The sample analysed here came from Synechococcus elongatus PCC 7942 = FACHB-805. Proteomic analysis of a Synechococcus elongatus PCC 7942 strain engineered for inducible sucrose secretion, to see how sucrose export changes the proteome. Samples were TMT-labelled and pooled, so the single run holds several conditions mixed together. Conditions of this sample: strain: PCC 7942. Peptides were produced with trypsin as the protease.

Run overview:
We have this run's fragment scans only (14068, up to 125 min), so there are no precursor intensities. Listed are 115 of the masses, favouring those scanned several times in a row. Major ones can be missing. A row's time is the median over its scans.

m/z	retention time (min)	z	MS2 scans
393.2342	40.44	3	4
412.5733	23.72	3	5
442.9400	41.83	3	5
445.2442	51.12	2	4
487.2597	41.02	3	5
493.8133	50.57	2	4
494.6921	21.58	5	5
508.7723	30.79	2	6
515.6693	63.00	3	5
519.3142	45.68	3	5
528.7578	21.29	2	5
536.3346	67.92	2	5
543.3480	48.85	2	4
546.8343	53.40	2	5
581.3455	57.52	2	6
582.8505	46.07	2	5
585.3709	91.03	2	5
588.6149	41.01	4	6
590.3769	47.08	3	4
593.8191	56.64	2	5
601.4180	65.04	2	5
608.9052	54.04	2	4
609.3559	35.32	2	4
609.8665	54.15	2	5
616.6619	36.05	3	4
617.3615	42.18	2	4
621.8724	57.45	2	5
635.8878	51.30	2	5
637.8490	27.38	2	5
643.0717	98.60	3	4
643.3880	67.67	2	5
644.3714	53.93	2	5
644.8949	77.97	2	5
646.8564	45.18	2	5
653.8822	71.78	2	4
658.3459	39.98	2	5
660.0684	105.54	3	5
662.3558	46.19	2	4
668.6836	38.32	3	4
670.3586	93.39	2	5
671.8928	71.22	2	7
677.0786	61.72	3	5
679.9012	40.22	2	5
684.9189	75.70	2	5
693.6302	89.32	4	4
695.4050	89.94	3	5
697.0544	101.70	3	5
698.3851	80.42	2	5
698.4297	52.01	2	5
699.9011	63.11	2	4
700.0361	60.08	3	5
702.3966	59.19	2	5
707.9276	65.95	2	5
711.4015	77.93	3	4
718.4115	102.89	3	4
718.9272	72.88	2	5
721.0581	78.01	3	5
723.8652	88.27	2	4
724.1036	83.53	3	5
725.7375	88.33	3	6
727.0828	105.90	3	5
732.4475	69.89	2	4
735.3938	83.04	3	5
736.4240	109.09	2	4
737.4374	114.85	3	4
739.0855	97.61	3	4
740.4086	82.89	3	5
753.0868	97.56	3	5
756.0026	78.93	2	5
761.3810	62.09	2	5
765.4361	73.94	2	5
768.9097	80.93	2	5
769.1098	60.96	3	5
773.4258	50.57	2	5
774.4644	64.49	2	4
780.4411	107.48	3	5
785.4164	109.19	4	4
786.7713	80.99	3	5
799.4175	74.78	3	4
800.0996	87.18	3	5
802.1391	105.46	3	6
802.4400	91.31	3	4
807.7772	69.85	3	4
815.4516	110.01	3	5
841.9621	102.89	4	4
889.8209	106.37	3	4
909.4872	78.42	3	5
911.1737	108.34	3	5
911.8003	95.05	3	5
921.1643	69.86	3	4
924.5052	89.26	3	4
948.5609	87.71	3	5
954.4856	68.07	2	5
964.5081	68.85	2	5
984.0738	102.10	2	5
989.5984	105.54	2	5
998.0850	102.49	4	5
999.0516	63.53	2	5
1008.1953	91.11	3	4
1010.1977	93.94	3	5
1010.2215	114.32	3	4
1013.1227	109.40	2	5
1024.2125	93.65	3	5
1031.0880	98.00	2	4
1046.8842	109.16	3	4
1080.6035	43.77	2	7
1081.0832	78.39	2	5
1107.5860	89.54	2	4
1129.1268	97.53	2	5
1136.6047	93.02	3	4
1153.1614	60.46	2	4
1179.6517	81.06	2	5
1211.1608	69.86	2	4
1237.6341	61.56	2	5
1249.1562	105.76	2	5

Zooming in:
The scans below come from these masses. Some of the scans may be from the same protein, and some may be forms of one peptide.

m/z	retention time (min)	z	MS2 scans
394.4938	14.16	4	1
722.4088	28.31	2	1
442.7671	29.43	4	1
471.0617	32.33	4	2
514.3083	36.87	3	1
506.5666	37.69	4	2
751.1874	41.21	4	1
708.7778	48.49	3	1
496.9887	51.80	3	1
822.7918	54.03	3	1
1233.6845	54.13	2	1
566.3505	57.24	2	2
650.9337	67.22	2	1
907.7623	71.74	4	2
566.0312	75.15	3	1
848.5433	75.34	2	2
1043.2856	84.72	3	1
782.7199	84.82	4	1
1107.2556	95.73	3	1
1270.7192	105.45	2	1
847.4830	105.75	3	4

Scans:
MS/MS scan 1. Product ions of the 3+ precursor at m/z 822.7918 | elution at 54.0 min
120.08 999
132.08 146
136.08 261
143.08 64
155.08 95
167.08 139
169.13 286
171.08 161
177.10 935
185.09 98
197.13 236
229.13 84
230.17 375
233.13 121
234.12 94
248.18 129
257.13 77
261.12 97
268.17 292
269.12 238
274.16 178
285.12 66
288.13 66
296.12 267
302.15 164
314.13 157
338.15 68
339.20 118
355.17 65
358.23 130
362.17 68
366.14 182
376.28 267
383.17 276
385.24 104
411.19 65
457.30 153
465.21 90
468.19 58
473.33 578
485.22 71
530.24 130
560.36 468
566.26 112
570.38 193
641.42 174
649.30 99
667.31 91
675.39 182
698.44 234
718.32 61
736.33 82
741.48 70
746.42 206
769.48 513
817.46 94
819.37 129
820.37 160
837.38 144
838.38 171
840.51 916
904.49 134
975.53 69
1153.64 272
Annotation: 376.28 [y1], 473.33 [y2], 560.36 [y3], 675.39 [y4], 746.42 [y5], 817.46 [y6], 904.49 [y7], 975.53 [y8], 358.23 [b1], 457.30 [b2], 570.38 [b3], 641.42 [b4], 698.44 [b5], 769.48 [b6], 840.51 [b7], 1153.64 [b10], 741.48 [a6], 268.17 [internal-PVA], 296.12 [internal-PSE-H2O], 314.13 [internal-PSE], 339.20 [internal-PVAA], 411.19 [internal-PSEP], 230.17 [cleaved tag]
Match: [TMT6plex]-QVLAGAAPSEPVAAASAADSPK[TMT6plex]
Conf.: 99%

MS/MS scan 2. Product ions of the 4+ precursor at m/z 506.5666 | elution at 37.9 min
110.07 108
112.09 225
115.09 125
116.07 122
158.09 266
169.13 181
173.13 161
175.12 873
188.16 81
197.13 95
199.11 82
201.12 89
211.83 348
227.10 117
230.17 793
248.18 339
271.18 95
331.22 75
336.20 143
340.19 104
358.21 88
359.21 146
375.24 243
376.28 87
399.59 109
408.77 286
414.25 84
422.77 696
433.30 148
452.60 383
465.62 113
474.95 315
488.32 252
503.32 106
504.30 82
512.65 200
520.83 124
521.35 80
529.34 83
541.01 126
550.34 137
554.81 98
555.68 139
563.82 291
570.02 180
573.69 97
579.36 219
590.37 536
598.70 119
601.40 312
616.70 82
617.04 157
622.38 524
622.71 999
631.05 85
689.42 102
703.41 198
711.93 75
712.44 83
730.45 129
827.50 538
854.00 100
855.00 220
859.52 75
Annotation: 175.12 [y1], 375.24 [y3], 488.32 [y4], 601.40 [y5], 730.45 [y6], 827.50 [y7], 414.25 [y7(2+)], 590.37 [y10(2+)], 555.68 [y12(3+)], 359.21 [b1], 422.77 [b3(2+)], 520.83 [b5(2+)], 399.59 [b6(3+)], 711.93 [b8(2+)], 474.95 [b8(3+)], 512.65 [b9(3+)], 550.34 [b10(3+)], 579.36 [b11(3+)], 158.09 [y1-NH3], 271.18 [y2-NH3], 358.21 [y3-NH3], 712.44 [y6-H2O], 703.41 [b8-NH3(2+)], 859.52 [b11-H2O(2+)], 331.22 [a1], 169.13 [internal-PV-CO], 173.13 [internal-IS-CO], 197.13 [internal-PV], 199.11 [internal-PE-CO], 201.12 [internal-IS], 227.10 [internal-PE], 340.19 [internal-PEL], 112.09 [immonium R-NH3], 230.17 [cleaved tag]
Match: [TMT6plex]-EQK[TMT6plex]PVRPELISLR
Conf.: 99%

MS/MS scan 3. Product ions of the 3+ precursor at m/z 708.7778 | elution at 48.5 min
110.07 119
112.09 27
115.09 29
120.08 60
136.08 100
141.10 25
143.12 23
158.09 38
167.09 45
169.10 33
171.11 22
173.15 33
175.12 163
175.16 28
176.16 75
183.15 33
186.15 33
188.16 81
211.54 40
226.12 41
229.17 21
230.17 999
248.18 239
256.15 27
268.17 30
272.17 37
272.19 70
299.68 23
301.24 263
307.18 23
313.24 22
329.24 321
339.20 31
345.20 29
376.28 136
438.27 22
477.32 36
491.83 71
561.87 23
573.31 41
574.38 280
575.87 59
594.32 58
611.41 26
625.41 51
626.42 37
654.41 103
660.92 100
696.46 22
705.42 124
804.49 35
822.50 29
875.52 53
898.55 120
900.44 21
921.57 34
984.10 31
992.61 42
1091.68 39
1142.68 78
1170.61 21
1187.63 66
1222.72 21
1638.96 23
Annotation: 376.28 [y1], 477.32 [y2], 574.38 [y3], 705.42 [y4], 804.49 [y5], 875.52 [y6], 1142.68 [y9], 898.55 [y13(2+)], 329.24 [b1], 491.83 [b5(2+)], 575.87 [b7(2+)], 625.41 [b8(2+)], 660.92 [b9(2+)], 301.24 [a1], 268.17 [internal-PAV], 339.20 [internal-PAVA], 438.27 [internal-PAVAV], 654.41 [internal-PQAK[TMT6plex]], 822.50 [internal-PQAK[TMT6plex]PA], 230.17 [cleaved tag]
Match: [TMT6plex]-VPQAK[TMT6plex]PAVAVMPTK[TMT6plex]
Conf.: 99%

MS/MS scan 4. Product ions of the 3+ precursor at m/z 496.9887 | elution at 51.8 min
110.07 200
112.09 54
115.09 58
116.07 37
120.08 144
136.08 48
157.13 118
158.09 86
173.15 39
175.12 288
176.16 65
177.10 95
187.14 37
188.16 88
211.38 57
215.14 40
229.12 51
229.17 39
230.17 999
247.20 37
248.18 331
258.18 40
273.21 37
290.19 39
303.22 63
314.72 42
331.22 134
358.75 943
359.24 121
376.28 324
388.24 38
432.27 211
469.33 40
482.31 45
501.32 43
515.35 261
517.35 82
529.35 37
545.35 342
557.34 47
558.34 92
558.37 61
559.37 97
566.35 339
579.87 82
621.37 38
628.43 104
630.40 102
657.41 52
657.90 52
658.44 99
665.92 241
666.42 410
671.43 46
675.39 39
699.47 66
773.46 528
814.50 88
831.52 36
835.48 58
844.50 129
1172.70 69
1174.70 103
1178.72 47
Annotation: 376.28 [y1], 358.75 [y4(2+)], 831.52 [y5], 529.35 [y7(2+)], 579.87 [y8(2+)], 331.22 [b1], 432.27 [b2], 545.35 [b3], 658.44 [b4], 773.46 [b5], 844.50 [b6], 557.34 [b8(2+)], 515.35 [y2-NH3], 258.18 [y2-NH3(2+)], 628.43 [y3-NH3], 314.72 [y3-NH3(2+)], 699.47 [y4-NH3], 814.50 [y5-NH3], 303.22 [a1], 517.35 [a3], 187.14 [internal-TL-CO], 215.14 [internal-TL], 229.12 [internal-LD], 112.09 [immonium R-NH3], 230.17 [cleaved tag]
Match: [TMT6plex]-TTLLDAIRK[TMT6plex]
Conf.: 99%

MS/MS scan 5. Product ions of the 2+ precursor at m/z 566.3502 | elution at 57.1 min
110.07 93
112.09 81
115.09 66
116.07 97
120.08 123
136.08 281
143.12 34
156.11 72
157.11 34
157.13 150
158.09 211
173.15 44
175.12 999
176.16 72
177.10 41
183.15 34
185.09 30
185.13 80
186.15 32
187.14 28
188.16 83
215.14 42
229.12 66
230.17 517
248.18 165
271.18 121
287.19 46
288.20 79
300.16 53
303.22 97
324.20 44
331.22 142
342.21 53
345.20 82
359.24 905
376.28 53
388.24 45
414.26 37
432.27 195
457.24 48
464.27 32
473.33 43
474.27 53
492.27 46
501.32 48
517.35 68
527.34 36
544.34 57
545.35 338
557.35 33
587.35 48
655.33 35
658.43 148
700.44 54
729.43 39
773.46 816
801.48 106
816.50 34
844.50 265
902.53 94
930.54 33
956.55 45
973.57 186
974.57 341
Relative to scan 4, this peptide measures about 357.26 Da lighter. Shared peaks include that scan's b1, b2, b3, b4, b5 and b6. Shifted by that mass: that scan's y5 to 474.27 (y4 here).
Annotation: 175.12 [y1], 288.20 [y2], 359.24 [y3], 474.27 [y4], 587.35 [y5], 700.44 [y6], 801.48 [y7], 331.22 [b1], 432.27 [b2], 545.35 [b3], 658.43 [b4], 773.46 [b5], 844.50 [b6], 157.11 [y1-H2O], 158.09 [y1-NH3], 271.18 [y2-NH3], 342.21 [y3-NH3], 457.24 [y4-NH3], 414.26 [b2-H2O], 527.34 [b3-H2O], 303.22 [a1], 517.35 [a3], 816.50 [a6], 557.35 [p-H2O(2+)], 157.13 [internal-AI-CO], 185.13 [internal-AI], 187.14 [internal-TL-CO], 215.14 [internal-TL], 229.12 [internal-LD], 300.16 [internal-LDA], 112.09 [immonium R-NH3], 230.17 [cleaved tag]
Match: [TMT6plex]-TTLLDAIR
Conf.: 99%

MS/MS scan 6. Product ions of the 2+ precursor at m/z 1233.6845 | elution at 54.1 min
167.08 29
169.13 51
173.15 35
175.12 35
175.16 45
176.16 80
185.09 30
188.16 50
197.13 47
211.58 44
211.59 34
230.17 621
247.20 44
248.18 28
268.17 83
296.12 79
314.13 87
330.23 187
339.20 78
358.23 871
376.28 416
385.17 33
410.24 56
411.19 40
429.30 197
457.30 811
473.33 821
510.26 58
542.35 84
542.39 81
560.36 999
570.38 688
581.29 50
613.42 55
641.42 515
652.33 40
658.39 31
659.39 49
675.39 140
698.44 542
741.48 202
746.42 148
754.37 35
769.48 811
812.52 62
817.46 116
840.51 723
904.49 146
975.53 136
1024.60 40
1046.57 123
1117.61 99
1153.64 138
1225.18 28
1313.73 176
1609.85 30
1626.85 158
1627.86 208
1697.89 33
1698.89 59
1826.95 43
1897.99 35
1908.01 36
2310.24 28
The same neutral mass as scan 1, in a different charge state and at about the same time. The peaks in common include scan 1's y1, y2, y3, y4, y5, y6, y7 and y8.
Annotation: 376.28 [y1], 473.33 [y2], 560.36 [y3], 675.39 [y4], 746.42 [y5], 817.46 [y6], 904.49 [y7], 975.53 [y8], 1046.57 [y9], 1117.61 [y10], 1313.73 [y12], 1626.85 [y15], 1697.89 [y16], 358.23 [b1], 457.30 [b2], 570.38 [b3], 641.42 [b4], 698.44 [b5], 769.48 [b6], 840.51 [b7], 1024.60 [b9], 1153.64 [b10], 542.35 [y3-H2O], 330.23 [a1], 429.30 [a2], 542.39 [a3], 613.42 [a4], 741.48 [a6], 812.52 [a7], 1225.18 [p-NH3(2+)], 167.08 [internal-PS-H2O], 169.13 [internal-PV-CO], 185.09 [internal-PS], 197.13 [internal-PV], 268.17 [internal-PVA], 296.12 [internal-PSE-H2O], 314.13 [internal-PSE], 339.20 [internal-PVAA], 385.17 [internal-APSE], 410.24 [internal-PVAAA], 411.19 [internal-PSEP], 510.26 [internal-PSEPV], 581.29 [internal-PSEPVA], 230.17 [cleaved tag], 1627.86 [y15 M+1], 1698.89 [y16 M+1]
Match: [TMT6plex]-QVLAGAAPSEPVAAASAADSPK[TMT6plex]
Conf.: 99%

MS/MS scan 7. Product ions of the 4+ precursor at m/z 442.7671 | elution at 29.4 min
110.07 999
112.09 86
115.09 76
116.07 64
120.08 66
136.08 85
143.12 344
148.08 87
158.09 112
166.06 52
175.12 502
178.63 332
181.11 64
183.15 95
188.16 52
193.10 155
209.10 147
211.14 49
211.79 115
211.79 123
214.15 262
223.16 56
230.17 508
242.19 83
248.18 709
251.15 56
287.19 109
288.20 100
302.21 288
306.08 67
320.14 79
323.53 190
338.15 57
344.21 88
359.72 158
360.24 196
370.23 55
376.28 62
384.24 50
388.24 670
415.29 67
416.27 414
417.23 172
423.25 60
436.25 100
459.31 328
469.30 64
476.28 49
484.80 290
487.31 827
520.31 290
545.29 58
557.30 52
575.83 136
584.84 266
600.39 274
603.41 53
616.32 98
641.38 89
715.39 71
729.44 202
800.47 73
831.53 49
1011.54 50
Annotation: 175.12 [y1], 603.41 [y3], 302.21 [y3(2+)], 359.72 [y4(2+)], 831.53 [y5], 416.27 [y5(2+)], 484.80 [y6(2+)], 323.53 [y6(3+)], 520.31 [y7(2+)], 584.84 [y8(2+)], 641.38 [y9(2+)], 287.19 [b1], 388.24 [b2], 487.31 [b3], 600.39 [b4], 729.44 [b5], 800.47 [b6], 158.09 [y1-NH3], 476.28 [y6-NH3(2+)], 575.83 [y8-H2O(2+)], 370.23 [b2-H2O], 469.30 [b3-H2O], 360.24 [a2], 459.31 [a3], 181.11 [internal-AH-CO], 209.10 [internal-AH], 223.16 [internal-HL-CO], 251.15 [internal-HL], 320.14 [internal-EAH-H2O], 338.15 [internal-EAH], 110.07 [immonium H], 112.09 [immonium R-NH3], 230.17 [cleaved tag]
Match: [TMT6plex]-GTVIEAHLDK[TMT6plex]AR
Conf.: 99%

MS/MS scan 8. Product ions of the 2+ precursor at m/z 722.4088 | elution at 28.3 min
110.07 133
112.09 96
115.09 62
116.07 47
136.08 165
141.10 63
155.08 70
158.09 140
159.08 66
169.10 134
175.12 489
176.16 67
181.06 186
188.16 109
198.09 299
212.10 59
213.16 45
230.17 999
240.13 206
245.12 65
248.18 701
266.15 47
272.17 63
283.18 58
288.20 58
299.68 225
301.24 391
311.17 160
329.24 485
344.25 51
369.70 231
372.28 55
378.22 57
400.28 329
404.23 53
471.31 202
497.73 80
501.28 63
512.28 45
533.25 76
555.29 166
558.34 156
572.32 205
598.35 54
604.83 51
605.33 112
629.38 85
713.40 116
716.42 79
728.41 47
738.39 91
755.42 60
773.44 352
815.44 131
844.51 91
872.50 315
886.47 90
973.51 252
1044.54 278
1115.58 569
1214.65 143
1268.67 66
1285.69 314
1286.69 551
Annotation: 175.12 [y1], 404.23 [y4], 572.32 [y6], 728.41 [y8], 815.44 [y9], 886.47 [y10], 973.51 [y11], 1044.54 [y12], 1115.58 [y13], 329.24 [b1], 400.28 [b2], 471.31 [b3], 558.34 [b4], 629.38 [b5], 716.42 [b6], 773.44 [b7], 872.50 [b8], 158.09 [y1-NH3], 245.12 [y2-NH3], 555.29 [y6-NH3], 755.42 [b7-H2O], 301.24 [a1], 372.28 [a2], 844.51 [a8], 713.40 [p-H2O(2+)], 141.10 [internal-PA-CO], 159.08 [internal-AS], 169.10 [internal-PA], 240.13 [internal-PAA], 311.17 [internal-PAAA], 112.09 [immonium R-NH3], 230.17 [cleaved tag]
Match: [TMT6plex]-VAASASGVPAAASR
Conf.: 99%

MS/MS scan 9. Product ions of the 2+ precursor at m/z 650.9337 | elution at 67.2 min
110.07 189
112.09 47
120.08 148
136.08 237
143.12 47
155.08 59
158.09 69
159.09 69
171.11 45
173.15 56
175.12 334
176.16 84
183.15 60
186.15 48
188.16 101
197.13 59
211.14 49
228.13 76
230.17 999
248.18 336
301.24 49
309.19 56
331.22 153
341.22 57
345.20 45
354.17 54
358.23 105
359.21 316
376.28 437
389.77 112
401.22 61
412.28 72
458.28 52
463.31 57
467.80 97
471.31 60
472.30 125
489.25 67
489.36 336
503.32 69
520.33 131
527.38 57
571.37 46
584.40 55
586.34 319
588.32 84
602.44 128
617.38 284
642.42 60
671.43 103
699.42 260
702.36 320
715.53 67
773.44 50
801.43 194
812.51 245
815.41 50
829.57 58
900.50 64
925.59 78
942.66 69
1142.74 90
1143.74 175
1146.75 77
Annotation: 376.28 [y1], 489.36 [y2], 602.44 [y3], 715.53 [y4], 829.57 [y5], 942.66 [y6], 359.21 [b1], 472.30 [b2], 586.34 [b3], 699.42 [b4], 812.51 [b5], 925.59 [b6], 331.22 [a1], 671.43 [a4], 642.42 [p-NH3(2+)], 341.22 [internal-LNL], 230.17 [cleaved tag]
Match: [TMT6plex]-ELNLILK[TMT6plex]
Conf.: 99%
Probable co-eluting peptide: [TMT6plex]-DSGVNVVVGLYPGSK[TMT6plex] (3+, m/z 650.38): 463.31 [y2], 489.25 [b3], 520.33 [y3], 588.32 [b4], 617.38 [y4], 702.36 [b5], 801.43 [b6], 900.50 [b7]

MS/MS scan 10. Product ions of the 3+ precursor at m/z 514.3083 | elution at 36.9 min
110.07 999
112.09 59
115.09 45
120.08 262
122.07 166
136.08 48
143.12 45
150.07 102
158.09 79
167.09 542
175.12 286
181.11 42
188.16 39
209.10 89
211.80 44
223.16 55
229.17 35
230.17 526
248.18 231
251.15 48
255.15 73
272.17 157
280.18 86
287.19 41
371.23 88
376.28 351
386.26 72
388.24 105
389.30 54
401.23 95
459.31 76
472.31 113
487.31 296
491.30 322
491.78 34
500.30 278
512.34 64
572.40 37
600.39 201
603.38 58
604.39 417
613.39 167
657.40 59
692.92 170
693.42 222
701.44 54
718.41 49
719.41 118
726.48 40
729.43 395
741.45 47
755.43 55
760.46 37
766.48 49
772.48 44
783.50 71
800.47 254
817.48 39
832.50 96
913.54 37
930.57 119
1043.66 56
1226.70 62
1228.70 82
Compared with scan 7, this peptide measures about 227.14 Da lighter. The peaks in common include that scan's b1, b2, b3, b4, b5 and b6. Shifted by that mass, divided by the ion's charge: that scan's y3 to 376.28 (y1 here), y5 to 604.39 (y3 here), y6(2+) to 371.23 (y4(2+) here).
Annotation: 376.28 [y1], 491.30 [y2], 604.39 [y3], 741.45 [y4], 371.23 [y4(2+)], 287.19 [b1], 388.24 [b2], 487.31 [b3], 600.39 [b4], 729.43 [b5], 800.47 [b6], 459.31 [a3], 572.40 [a4], 701.44 [a5], 772.48 [a6], 110.07 [immonium H], 230.17 [cleaved tag]
Match: [TMT6plex]-GTVIEAHLDK[TMT6plex]
Conf.: 99%
Probable co-eluting peptide: [TMT6plex]-GGGVIFGPK[TMT6plex]PR (3+, m/z 514.99): 175.12 [y1], 272.17 [y2], 401.23 [b3], 500.30 [b4], 613.39 [b5], 726.48 [y4], 760.46 [b6], 783.50 [y5], 817.48 [b7], 930.57 [y6], 1043.66 [y7]

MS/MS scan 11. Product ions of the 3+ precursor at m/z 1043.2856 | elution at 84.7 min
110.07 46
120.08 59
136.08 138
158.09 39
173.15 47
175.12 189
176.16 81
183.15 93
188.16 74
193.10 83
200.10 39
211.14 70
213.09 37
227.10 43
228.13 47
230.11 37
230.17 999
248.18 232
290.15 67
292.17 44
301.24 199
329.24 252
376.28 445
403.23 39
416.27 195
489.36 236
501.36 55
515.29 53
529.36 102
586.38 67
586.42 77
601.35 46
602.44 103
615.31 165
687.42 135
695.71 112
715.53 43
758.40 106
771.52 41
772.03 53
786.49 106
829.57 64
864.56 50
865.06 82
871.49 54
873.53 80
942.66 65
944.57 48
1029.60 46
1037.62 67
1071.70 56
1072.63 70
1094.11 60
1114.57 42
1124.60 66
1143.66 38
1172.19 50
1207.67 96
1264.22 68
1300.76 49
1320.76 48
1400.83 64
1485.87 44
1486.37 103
Compared with scan 9, the neutral mass is about 1826.98 Da heavier. The peaks in common include that scan's y1, y2, y3, y4, y5 and y6.
Annotation: 376.28 [y1], 489.36 [y2], 602.44 [y3], 715.53 [y4], 829.57 [y5], 942.66 [y6], 1071.70 [y7], 771.52 [y9(2+)], 864.56 [y11(2+)], 329.24 [b1], 416.27 [b2], 529.36 [b3], 586.38 [b4], 687.42 [b5], 786.49 [b6], 873.53 [b7], 944.57 [b8], 1072.63 [b9], 1143.66 [b10], 301.24 [a1], 501.36 [a3], 1037.62 [p-NH3(3+)], 230.17 [cleaved tag], 772.03 [y9(2+) M+1], 865.06 [y11(2+) M+1]
Match: [TMT6plex]-VSLGTVSAQAQEGELK[TMT6plex]ELNLILK[TMT6plex]
Conf.: 99%

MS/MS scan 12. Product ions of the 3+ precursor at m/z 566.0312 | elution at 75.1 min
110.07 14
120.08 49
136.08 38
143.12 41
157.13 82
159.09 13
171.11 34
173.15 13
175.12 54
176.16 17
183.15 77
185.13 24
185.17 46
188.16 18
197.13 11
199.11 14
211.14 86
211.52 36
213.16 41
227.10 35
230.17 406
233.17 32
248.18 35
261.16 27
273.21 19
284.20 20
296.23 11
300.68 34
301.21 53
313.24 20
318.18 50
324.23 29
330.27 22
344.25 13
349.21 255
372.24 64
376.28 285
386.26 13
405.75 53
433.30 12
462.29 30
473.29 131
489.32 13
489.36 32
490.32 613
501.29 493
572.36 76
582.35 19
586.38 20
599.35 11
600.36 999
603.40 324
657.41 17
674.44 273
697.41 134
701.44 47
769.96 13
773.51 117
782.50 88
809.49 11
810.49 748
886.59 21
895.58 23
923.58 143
Annotation: 376.28 [y1], 490.32 [y2], 603.40 [y3], 674.44 [y4], 773.51 [y5], 886.59 [y6], 301.21 [b1], 372.24 [b2], 501.29 [b3], 600.36 [b4], 697.41 [b5], 810.49 [b6], 923.58 [b7], 586.38 [y3-NH3], 657.41 [y4-NH3], 582.35 [b4-H2O], 273.21 [a1], 344.25 [a2], 473.29 [a3], 572.36 [a4], 782.50 [a6], 895.58 [a7], 143.12 [internal-VA-CO], 157.13 [internal-AI-CO], 171.11 [internal-VA], 183.15 [internal-PL-CO], 185.13 [internal-AI], 185.17 [internal-IV-CO], 197.13 [internal-VP], 211.14 [internal-PL], 213.16 [internal-IV], 284.20 [internal-IVA], 324.23 [internal-PLI], 230.17 [cleaved tag]
Match: [TMT6plex]-AAEVPLIVAINK[TMT6plex]
Conf.: 99%

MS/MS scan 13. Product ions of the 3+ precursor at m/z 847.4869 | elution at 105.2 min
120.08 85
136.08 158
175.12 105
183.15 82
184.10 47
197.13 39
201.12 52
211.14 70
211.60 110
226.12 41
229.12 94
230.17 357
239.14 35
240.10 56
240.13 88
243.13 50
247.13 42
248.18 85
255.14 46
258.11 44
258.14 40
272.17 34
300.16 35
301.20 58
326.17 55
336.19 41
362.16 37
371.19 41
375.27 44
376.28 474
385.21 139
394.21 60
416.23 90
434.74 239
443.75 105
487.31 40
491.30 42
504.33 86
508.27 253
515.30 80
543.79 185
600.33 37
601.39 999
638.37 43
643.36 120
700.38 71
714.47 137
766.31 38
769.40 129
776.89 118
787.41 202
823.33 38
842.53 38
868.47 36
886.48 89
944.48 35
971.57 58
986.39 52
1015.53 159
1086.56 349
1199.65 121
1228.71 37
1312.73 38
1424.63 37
Annotation: 376.28 [y1], 504.33 [y2], 601.39 [y3], 301.20 [y3(2+)], 714.47 [y4], 842.53 [y5], 971.57 [y6], 1228.71 [y9], 416.23 [b2], 515.30 [b3], 643.36 [b4], 700.38 [b5], 787.41 [b6], 886.48 [b7], 1015.53 [b8], 1086.56 [b9], 1199.65 [b10], 1312.73 [b11], 769.40 [b6-H2O], 868.47 [b7-H2O], 487.31 [a3], 183.15 [internal-LP-CO], 201.12 [internal-SL], 211.14 [internal-LP], 226.12 [internal-PQ], 229.12 [internal-VE], 240.10 [internal-EQ-H2O], 240.13 [internal-LGS-H2O], 243.13 [internal-LE], 258.11 [internal-EQ], 258.14 [internal-LGS], 300.16 [internal-VEA], 371.19 [internal-LEQ], 230.17 [cleaved tag]
Match: [TMT6plex]-ADVQGSVEAILGSLEQLPQK[TMT6plex]
Conf.: 99%

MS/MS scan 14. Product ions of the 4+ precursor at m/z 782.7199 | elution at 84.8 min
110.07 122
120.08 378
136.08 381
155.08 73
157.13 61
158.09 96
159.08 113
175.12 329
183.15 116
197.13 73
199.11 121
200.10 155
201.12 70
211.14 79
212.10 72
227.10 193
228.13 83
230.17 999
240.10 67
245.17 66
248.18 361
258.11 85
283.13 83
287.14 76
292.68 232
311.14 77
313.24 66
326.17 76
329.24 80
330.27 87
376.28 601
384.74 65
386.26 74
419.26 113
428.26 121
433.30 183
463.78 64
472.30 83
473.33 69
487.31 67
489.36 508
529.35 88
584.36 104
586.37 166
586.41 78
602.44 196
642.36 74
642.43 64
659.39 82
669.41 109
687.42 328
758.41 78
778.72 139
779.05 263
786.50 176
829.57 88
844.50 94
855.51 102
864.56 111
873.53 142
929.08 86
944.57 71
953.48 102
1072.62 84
The same neutral mass as scan 11, at another charge and at about the same time. Recurring here: that scan's b7, b8, b9, y1, y2, y3, y5 and y11(2+).
Annotation: 376.28 [y1], 489.36 [y2], 602.44 [y3], 829.57 [y5], 864.56 [y11(2+)], 929.08 [y12(2+)], 329.24 [b1], 529.35 [b3], 586.37 [b4], 687.42 [b5], 786.50 [b6], 873.53 [b7], 944.57 [b8], 1072.62 [b9], 669.41 [b5-H2O], 855.51 [b7-H2O], 287.14 [internal-SAQ], 230.17 [cleaved tag]
Match: [TMT6plex]-VSLGTVSAQAQEGELK[TMT6plex]ELNLILK[TMT6plex]
Conf.: 99%

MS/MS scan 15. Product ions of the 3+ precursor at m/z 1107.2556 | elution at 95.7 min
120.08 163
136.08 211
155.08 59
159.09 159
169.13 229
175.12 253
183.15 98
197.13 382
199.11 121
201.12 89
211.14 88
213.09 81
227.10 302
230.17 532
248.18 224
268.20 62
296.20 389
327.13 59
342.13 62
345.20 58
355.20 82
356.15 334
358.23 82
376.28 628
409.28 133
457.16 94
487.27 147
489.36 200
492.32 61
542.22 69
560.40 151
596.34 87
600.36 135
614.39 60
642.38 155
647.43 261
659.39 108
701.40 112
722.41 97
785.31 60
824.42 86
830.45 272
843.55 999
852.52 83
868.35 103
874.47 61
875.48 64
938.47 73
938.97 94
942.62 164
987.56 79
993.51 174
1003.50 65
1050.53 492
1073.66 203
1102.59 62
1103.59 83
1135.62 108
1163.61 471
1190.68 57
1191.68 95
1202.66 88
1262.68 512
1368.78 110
Annotation: 376.28 [y1], 489.36 [y2], 560.40 [y3], 647.43 [y4], 843.55 [y6], 942.62 [y7], 1073.66 [y8], 1135.62 [y19(2+)], 358.23 [b1], 487.27 [b2], 600.36 [b3], 701.40 [b4], 830.45 [b5], 993.51 [b6], 1050.53 [b7], 1163.61 [b8], 1262.68 [b9], 169.13 [internal-VP-CO], 197.13 [internal-VP], 199.11 [internal-PE-CO], 201.12 [internal-TV], 227.10 [internal-PE], 296.20 [internal-VPV], 355.20 [internal-PVSA], 356.15 [internal-PEE], 542.22 [internal-PEEW], 136.08 [immonium Y], 159.09 [immonium W], 230.17 [cleaved tag]
Match: [TMT6plex]-QELTEYGLVPEEWGGETVMVPVSAIK[TMT6plex]
Conf.: 99%

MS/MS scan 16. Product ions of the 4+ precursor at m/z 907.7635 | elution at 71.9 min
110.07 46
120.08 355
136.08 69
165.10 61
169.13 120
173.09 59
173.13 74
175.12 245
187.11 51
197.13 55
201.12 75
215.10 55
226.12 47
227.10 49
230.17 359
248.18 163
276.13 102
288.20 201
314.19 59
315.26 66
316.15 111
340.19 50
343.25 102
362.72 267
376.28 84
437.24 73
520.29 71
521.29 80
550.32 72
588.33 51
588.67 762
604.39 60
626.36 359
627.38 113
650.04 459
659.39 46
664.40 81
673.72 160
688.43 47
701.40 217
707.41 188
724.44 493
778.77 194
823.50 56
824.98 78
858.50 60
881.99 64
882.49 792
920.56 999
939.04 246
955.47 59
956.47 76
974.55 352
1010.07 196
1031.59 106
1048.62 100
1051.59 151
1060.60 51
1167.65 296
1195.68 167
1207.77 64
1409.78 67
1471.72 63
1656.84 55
Annotation: 175.12 [y1], 288.20 [y2], 627.38 [y5], 314.19 [y5(2+)], 724.44 [y6], 362.72 [y6(2+)], 823.50 [y7], 920.56 [y8], 1048.62 [y9], 1195.68 [y10], 1409.78 [y12], 1207.77 [b7], 604.39 [b7(2+)], 688.43 [b9(2+)], 824.98 [b12(2+)], 550.32 [b12(3+)], 882.49 [b13(2+)], 588.67 [b13(3+)], 939.04 [b14(2+)], 626.36 [b14(3+)], 974.55 [b15(2+)], 650.04 [b15(3+)], 1010.07 [b16(2+)], 673.72 [b16(3+)], 1060.60 [b17(2+)], 707.41 [b17(3+)], 1167.65 [b19(2+)], 778.77 [b19(3+)], 1031.59 [y9-NH3], 1051.59 [b17-H2O(2+)], 169.13 [internal-PV-CO], 173.09 [internal-AT], 173.13 [internal-TV-CO], 187.11 [internal-VD-CO], 197.13 [internal-PV], 201.12 [internal-TV], 215.10 [internal-VD], 226.12 [internal-QP], 276.13 [internal-FQ], 316.15 [internal-TVD], 340.19 [internal-PLE], 437.24 [internal-PPLE], 120.08 [immonium F], 230.17 [cleaved tag]
Match: [TMT6plex]-QRPK[TMT6plex]PAAPASGEDLAATVDVFQPVPPLELR
Conf.: 99%

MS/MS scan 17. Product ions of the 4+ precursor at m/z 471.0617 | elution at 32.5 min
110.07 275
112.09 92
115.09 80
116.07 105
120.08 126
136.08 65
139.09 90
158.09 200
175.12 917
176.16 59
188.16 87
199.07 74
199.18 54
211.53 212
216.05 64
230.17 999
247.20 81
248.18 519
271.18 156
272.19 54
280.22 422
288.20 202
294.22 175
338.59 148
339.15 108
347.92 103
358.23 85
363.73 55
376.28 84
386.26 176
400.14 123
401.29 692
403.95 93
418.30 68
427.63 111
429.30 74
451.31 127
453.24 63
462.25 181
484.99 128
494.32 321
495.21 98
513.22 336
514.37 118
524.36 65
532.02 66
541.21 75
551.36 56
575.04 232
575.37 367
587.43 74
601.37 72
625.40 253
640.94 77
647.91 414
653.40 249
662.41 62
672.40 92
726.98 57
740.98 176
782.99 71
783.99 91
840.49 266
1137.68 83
Annotation: 175.12 [y1], 288.20 [y2], 401.29 [y3], 601.37 [y5], 672.40 [y6], 840.49 [y8], 647.91 [y10(2+)], 587.43 [b1], 294.22 [b1(2+)], 347.92 [b3(3+)], 403.95 [b5(3+)], 640.94 [b6(2+)], 427.63 [b6(3+)], 451.31 [b7(3+)], 740.98 [b8(2+)], 494.32 [b8(3+)], 532.02 [b9(3+)], 158.09 [y1-NH3], 271.18 [y2-NH3], 112.09 [immonium R-NH3], 230.17 [cleaved tag]
Match: [TMT6plex]-K[TMT6plex]PK[TMT6plex]PAAAELLR
Conf.: 99%

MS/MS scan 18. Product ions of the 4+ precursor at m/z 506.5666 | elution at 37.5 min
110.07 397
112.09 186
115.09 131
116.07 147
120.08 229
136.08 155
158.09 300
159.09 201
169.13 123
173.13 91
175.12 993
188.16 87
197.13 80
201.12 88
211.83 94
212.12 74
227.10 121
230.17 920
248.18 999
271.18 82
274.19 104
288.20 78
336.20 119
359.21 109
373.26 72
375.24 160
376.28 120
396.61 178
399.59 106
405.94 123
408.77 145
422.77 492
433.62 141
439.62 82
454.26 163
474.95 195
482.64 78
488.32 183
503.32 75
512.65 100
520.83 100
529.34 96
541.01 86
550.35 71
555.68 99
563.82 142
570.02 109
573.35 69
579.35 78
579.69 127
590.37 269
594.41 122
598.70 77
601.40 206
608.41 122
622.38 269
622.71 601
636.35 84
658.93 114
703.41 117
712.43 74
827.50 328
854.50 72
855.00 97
The same precursor as scan 2 and at about the same time. Recurring here: scan 2's b11(3+), y1, y3, y4, y5, y7, y10(2+) and y12(3+).
Annotation: 175.12 [y1], 288.20 [y2], 375.24 [y3], 488.32 [y4], 601.40 [y5], 827.50 [y7], 590.37 [y10(2+)], 555.68 [y12(3+)], 359.21 [b1], 422.77 [b3(2+)], 520.83 [b5(2+)], 399.59 [b6(3+)], 474.95 [b8(3+)], 512.65 [b9(3+)], 550.35 [b10(3+)], 579.35 [b11(3+)], 158.09 [y1-NH3], 271.18 [y2-NH3], 712.43 [y6-H2O], 703.41 [b8-NH3(2+)], 112.09 [immonium R-NH3], 230.17 [cleaved tag], 579.69 [b11(3+) M+1]
Match: [TMT6plex]-EQK[TMT6plex]PVRPELISLR
Conf.: 99%

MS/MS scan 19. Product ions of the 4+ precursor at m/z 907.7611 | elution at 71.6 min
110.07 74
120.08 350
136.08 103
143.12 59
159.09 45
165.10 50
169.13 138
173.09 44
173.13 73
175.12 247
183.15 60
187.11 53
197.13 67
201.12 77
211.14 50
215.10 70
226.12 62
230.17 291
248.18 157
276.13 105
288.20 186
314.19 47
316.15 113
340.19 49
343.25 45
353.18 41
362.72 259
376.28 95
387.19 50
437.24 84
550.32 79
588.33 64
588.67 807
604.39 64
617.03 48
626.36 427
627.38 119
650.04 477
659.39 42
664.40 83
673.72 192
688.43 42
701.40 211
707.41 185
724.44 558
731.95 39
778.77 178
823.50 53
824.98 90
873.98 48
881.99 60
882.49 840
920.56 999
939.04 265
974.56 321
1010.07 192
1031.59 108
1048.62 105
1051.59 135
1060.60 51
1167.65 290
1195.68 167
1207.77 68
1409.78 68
The same precursor as scan 16 and at about the same time. Shared peaks include that scan's y5(2+), y6, y6(2+), y7, y8, y9, y10 and y12.
Annotation: 175.12 [y1], 288.20 [y2], 627.38 [y5], 314.19 [y5(2+)], 724.44 [y6], 362.72 [y6(2+)], 823.50 [y7], 920.56 [y8], 1048.62 [y9], 1195.68 [y10], 1409.78 [y12], 1207.77 [b7], 604.39 [b7(2+)], 688.43 [b9(2+)], 731.95 [b10(2+)], 824.98 [b12(2+)], 550.32 [b12(3+)], 882.49 [b13(2+)], 588.67 [b13(3+)], 939.04 [b14(2+)], 626.36 [b14(3+)], 974.56 [b15(2+)], 650.04 [b15(3+)], 1010.07 [b16(2+)], 673.72 [b16(3+)], 1060.60 [b17(2+)], 707.41 [b17(3+)], 1167.65 [b19(2+)], 778.77 [b19(3+)], 1031.59 [y9-NH3], 873.98 [b13-NH3(2+)], 1051.59 [b17-H2O(2+)], 169.13 [internal-PV-CO], 173.09 [internal-AT], 173.13 [internal-TV-CO], 183.15 [internal-PL-CO], 187.11 [internal-VD-CO], 197.13 [internal-PV], 201.12 [internal-TV], 211.14 [internal-PL], 215.10 [internal-VD], 226.12 [internal-QP], 276.13 [internal-FQ], 316.15 [internal-TVD], 340.19 [internal-PLE], 387.19 [internal-ATVD], 437.24 [internal-PPLE], 120.08 [immonium F], 230.17 [cleaved tag]
Match: [TMT6plex]-QRPK[TMT6plex]PAAPASGEDLAATVDVFQPVPPLELR
Conf.: 99%

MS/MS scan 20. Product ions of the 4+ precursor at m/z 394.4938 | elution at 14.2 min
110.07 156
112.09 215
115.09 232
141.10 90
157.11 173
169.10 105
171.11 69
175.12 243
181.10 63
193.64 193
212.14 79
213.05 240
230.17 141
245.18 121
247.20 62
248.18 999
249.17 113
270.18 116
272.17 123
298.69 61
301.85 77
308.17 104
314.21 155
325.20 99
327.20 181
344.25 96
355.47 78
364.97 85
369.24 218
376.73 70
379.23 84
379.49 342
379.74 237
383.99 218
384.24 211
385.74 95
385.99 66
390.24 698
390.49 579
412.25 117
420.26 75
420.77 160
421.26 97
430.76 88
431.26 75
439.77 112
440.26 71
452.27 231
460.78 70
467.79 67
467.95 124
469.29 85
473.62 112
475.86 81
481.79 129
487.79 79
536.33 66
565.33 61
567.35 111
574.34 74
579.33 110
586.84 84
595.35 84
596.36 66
Annotation: 175.12 [y1], 272.17 [y2], 596.36 [y5], 298.69 [y5(2+)], 460.78 [y8(2+)], 595.35 [y11(2+)], 193.64 [b1(2+)], 376.73 [b5(2+)], 412.25 [b6(2+)], 327.20 [b7(3+)], 157.11 [y1-H2O], 579.33 [y5-NH3], 452.27 [y8-NH3(2+)], 487.79 [y9-NH3(2+)], 586.84 [y11-NH3(2+)], 567.35 [b3-NH3], 481.79 [b7-NH3(2+)], 390.24 [p-NH3(4+)], 325.20 [internal-PAR], 112.09 [immonium R-NH3], 230.17 [cleaved tag], 390.49 [p-NH3(4+) M+1]
Match: [TMT6plex]-RPTAPARPARPR
Conf.: 99%

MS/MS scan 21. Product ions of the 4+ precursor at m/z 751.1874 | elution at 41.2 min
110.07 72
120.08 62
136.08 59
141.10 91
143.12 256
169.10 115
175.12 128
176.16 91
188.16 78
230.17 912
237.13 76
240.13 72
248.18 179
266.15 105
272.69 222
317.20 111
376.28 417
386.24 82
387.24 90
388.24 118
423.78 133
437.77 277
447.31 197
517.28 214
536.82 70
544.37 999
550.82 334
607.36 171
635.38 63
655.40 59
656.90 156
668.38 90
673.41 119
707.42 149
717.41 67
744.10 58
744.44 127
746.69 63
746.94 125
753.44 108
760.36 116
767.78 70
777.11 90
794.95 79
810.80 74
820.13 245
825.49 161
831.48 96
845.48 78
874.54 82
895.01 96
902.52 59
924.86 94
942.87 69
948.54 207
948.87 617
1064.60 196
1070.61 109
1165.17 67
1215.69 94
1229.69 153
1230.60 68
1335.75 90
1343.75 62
Annotation: 376.28 [y1], 447.31 [y2], 544.37 [y3], 272.69 [y3(2+)], 673.41 [y4], 744.44 [y5], 831.48 [y6], 902.52 [y7], 1070.61 [y9], 1335.75 [y12], 668.38 [y12(2+)], 794.95 [y14(2+)], 845.48 [y15(2+)], 895.01 [y16(2+)], 1064.60 [y19(2+)], 317.20 [b1], 388.24 [b2], 517.28 [b3], 874.54 [b4], 437.77 [b4(2+)], 550.82 [b6(2+)], 607.36 [b7(2+)], 656.90 [b8(2+)], 707.42 [b9(2+)], 753.44 [b18(3+)], 1165.17 [b19(2+)], 777.11 [b19(3+)], 1229.69 [b20(2+)], 820.13 [b20(3+)], 655.40 [y4-H2O], 825.49 [b11-NH3(2+)], 746.69 [p-H2O(4+)], 746.94 [p-NH3(4+)], 141.10 [internal-PA-CO], 169.10 [internal-PA], 240.13 [internal-APA], 266.15 [internal-PPA], 230.17 [cleaved tag]
Match: [TMT6plex]-SAEK[TMT6plex]PEIVTPRPPAPAASAEPAK[TMT6plex]
Conf.: 99%

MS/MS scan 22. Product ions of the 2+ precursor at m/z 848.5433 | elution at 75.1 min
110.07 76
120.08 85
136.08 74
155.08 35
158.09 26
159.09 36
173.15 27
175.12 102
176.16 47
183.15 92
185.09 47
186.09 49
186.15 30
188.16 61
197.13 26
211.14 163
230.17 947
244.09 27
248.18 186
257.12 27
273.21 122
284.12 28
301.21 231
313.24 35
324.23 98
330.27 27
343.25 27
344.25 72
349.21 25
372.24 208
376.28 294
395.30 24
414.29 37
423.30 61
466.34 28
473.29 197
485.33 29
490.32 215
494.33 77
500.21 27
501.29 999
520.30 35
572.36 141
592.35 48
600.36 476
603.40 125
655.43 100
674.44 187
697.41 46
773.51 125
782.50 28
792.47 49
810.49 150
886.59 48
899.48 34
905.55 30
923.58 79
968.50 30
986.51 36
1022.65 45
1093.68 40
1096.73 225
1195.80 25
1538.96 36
Same neutral mass as scan 12, in a different charge state and at about the same time. The peaks in common include scan 12's b6, b7, y1, y2, y3, y4, y5 and y6.
Annotation: 376.28 [y1], 490.32 [y2], 603.40 [y3], 674.44 [y4], 773.51 [y5], 886.59 [y6], 1096.73 [y8], 1195.80 [y9], 301.21 [b1], 372.24 [b2], 501.29 [b3], 600.36 [b4], 697.41 [b5], 810.49 [b6], 923.58 [b7], 1022.65 [b8], 1093.68 [b9], 273.21 [a1], 344.25 [a2], 473.29 [a3], 572.36 [a4], 782.50 [a6], 183.15 [internal-PL-CO], 197.13 [internal-VP], 211.14 [internal-PL], 324.23 [internal-PLI], 423.30 [internal-VPLI], 494.33 [internal-PLIVA], 230.17 [cleaved tag]
Match: [TMT6plex]-AAEVPLIVAINK[TMT6plex]
Conf.: 99%

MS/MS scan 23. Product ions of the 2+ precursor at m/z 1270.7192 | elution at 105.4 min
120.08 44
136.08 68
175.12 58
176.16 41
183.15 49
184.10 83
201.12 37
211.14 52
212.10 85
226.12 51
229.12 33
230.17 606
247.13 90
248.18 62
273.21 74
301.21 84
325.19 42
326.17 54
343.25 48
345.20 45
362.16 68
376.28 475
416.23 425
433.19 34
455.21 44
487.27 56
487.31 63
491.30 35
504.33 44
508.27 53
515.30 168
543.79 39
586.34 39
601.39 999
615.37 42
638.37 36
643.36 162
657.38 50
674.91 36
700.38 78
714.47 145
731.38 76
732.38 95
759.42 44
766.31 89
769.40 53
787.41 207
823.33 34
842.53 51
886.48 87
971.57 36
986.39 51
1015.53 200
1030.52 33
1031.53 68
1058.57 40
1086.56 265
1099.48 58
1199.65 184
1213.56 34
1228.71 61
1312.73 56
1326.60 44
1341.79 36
Same neutral mass as scan 13, in a different charge state and at about the same time. Recurring here: that scan's b11, y1, y2, y3, y4, y5, y6 and y9.
Annotation: 376.28 [y1], 504.33 [y2], 601.39 [y3], 714.47 [y4], 842.53 [y5], 971.57 [y6], 1228.71 [y9], 1341.79 [y10], 301.21 [b1], 416.23 [b2], 515.30 [b3], 643.36 [b4], 700.38 [b5], 787.41 [b6], 886.48 [b7], 1015.53 [b8], 1086.56 [b9], 1199.65 [b10], 1312.73 [b11], 769.40 [b6-H2O], 273.21 [a1], 487.31 [a3], 615.37 [a4], 759.42 [a6], 1058.57 [a9], 183.15 [internal-LP-CO], 201.12 [internal-SL], 211.14 [internal-LP], 226.12 [internal-PQ], 229.12 [internal-VE], 230.17 [cleaved tag]
Match: [TMT6plex]-ADVQGSVEAILGSLEQLPQK[TMT6plex]
Conf.: 99%

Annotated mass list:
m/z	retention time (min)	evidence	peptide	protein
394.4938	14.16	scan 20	[TMT6plex]-RPTAPARPARPR	infB
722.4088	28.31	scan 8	[TMT6plex]-VAASASGVPAAASR	infB
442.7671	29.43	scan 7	[TMT6plex]-GTVIEAHLDK[TMT6plex]AR	infB
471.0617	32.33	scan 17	[TMT6plex]-K[TMT6plex]PK[TMT6plex]PAAAELLR	infB
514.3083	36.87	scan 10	[TMT6plex]-GTVIEAHLDK[TMT6plex]	infB
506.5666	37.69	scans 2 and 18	[TMT6plex]-EQK[TMT6plex]PVRPELISLR	infB
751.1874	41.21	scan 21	[TMT6plex]-SAEK[TMT6plex]PEIVTPRPPAPAASAEPAK[TMT6plex]	infB
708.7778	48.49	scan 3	[TMT6plex]-VPQAK[TMT6plex]PAVAVMPTK[TMT6plex]	infB
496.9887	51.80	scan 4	[TMT6plex]-TTLLDAIRK[TMT6plex]	infB
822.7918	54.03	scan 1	[TMT6plex]-QVLAGAAPSEPVAAASAADSPK[TMT6plex]	infB
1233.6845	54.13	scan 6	[TMT6plex]-QVLAGAAPSEPVAAASAADSPK[TMT6plex]	infB
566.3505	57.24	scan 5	[TMT6plex]-TTLLDAIR	infB
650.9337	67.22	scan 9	[TMT6plex]-ELNLILK[TMT6plex]	infB
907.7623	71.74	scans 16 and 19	[TMT6plex]-QRPK[TMT6plex]PAAPASGEDLAATVDVFQPVPPLELR	infB
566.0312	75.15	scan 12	[TMT6plex]-AAEVPLIVAINK[TMT6plex]	infB
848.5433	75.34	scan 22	[TMT6plex]-AAEVPLIVAINK[TMT6plex]	infB
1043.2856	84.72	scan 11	[TMT6plex]-VSLGTVSAQAQEGELK[TMT6plex]ELNLILK[TMT6plex]	infB
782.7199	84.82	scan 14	[TMT6plex]-VSLGTVSAQAQEGELK[TMT6plex]ELNLILK[TMT6plex]	infB
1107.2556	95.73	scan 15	[TMT6plex]-QELTEYGLVPEEWGGETVMVPVSAIK[TMT6plex]	infB
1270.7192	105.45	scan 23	[TMT6plex]-ADVQGSVEAILGSLEQLPQK[TMT6plex]	infB
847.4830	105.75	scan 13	[TMT6plex]-ADVQGSVEAILGSLEQLPQK[TMT6plex]	infB

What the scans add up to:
- Scans 1, 2, 3, 4, 5, 6, 7, 8, 9, 10, 11, 12, 13, 14, 15, 16, 17, 18, 19, 20, 21, 22 and 23: 17 peptides of Translation initiation factor IF-2 (infB, Q31LL9). These scans cover residues 50-71, 139-161, 180-190, 259-272, 291-332, 398-411, 432-444, 538-546, 625-636, 649-674, 704-715 and 812-854 of its 1030 residues.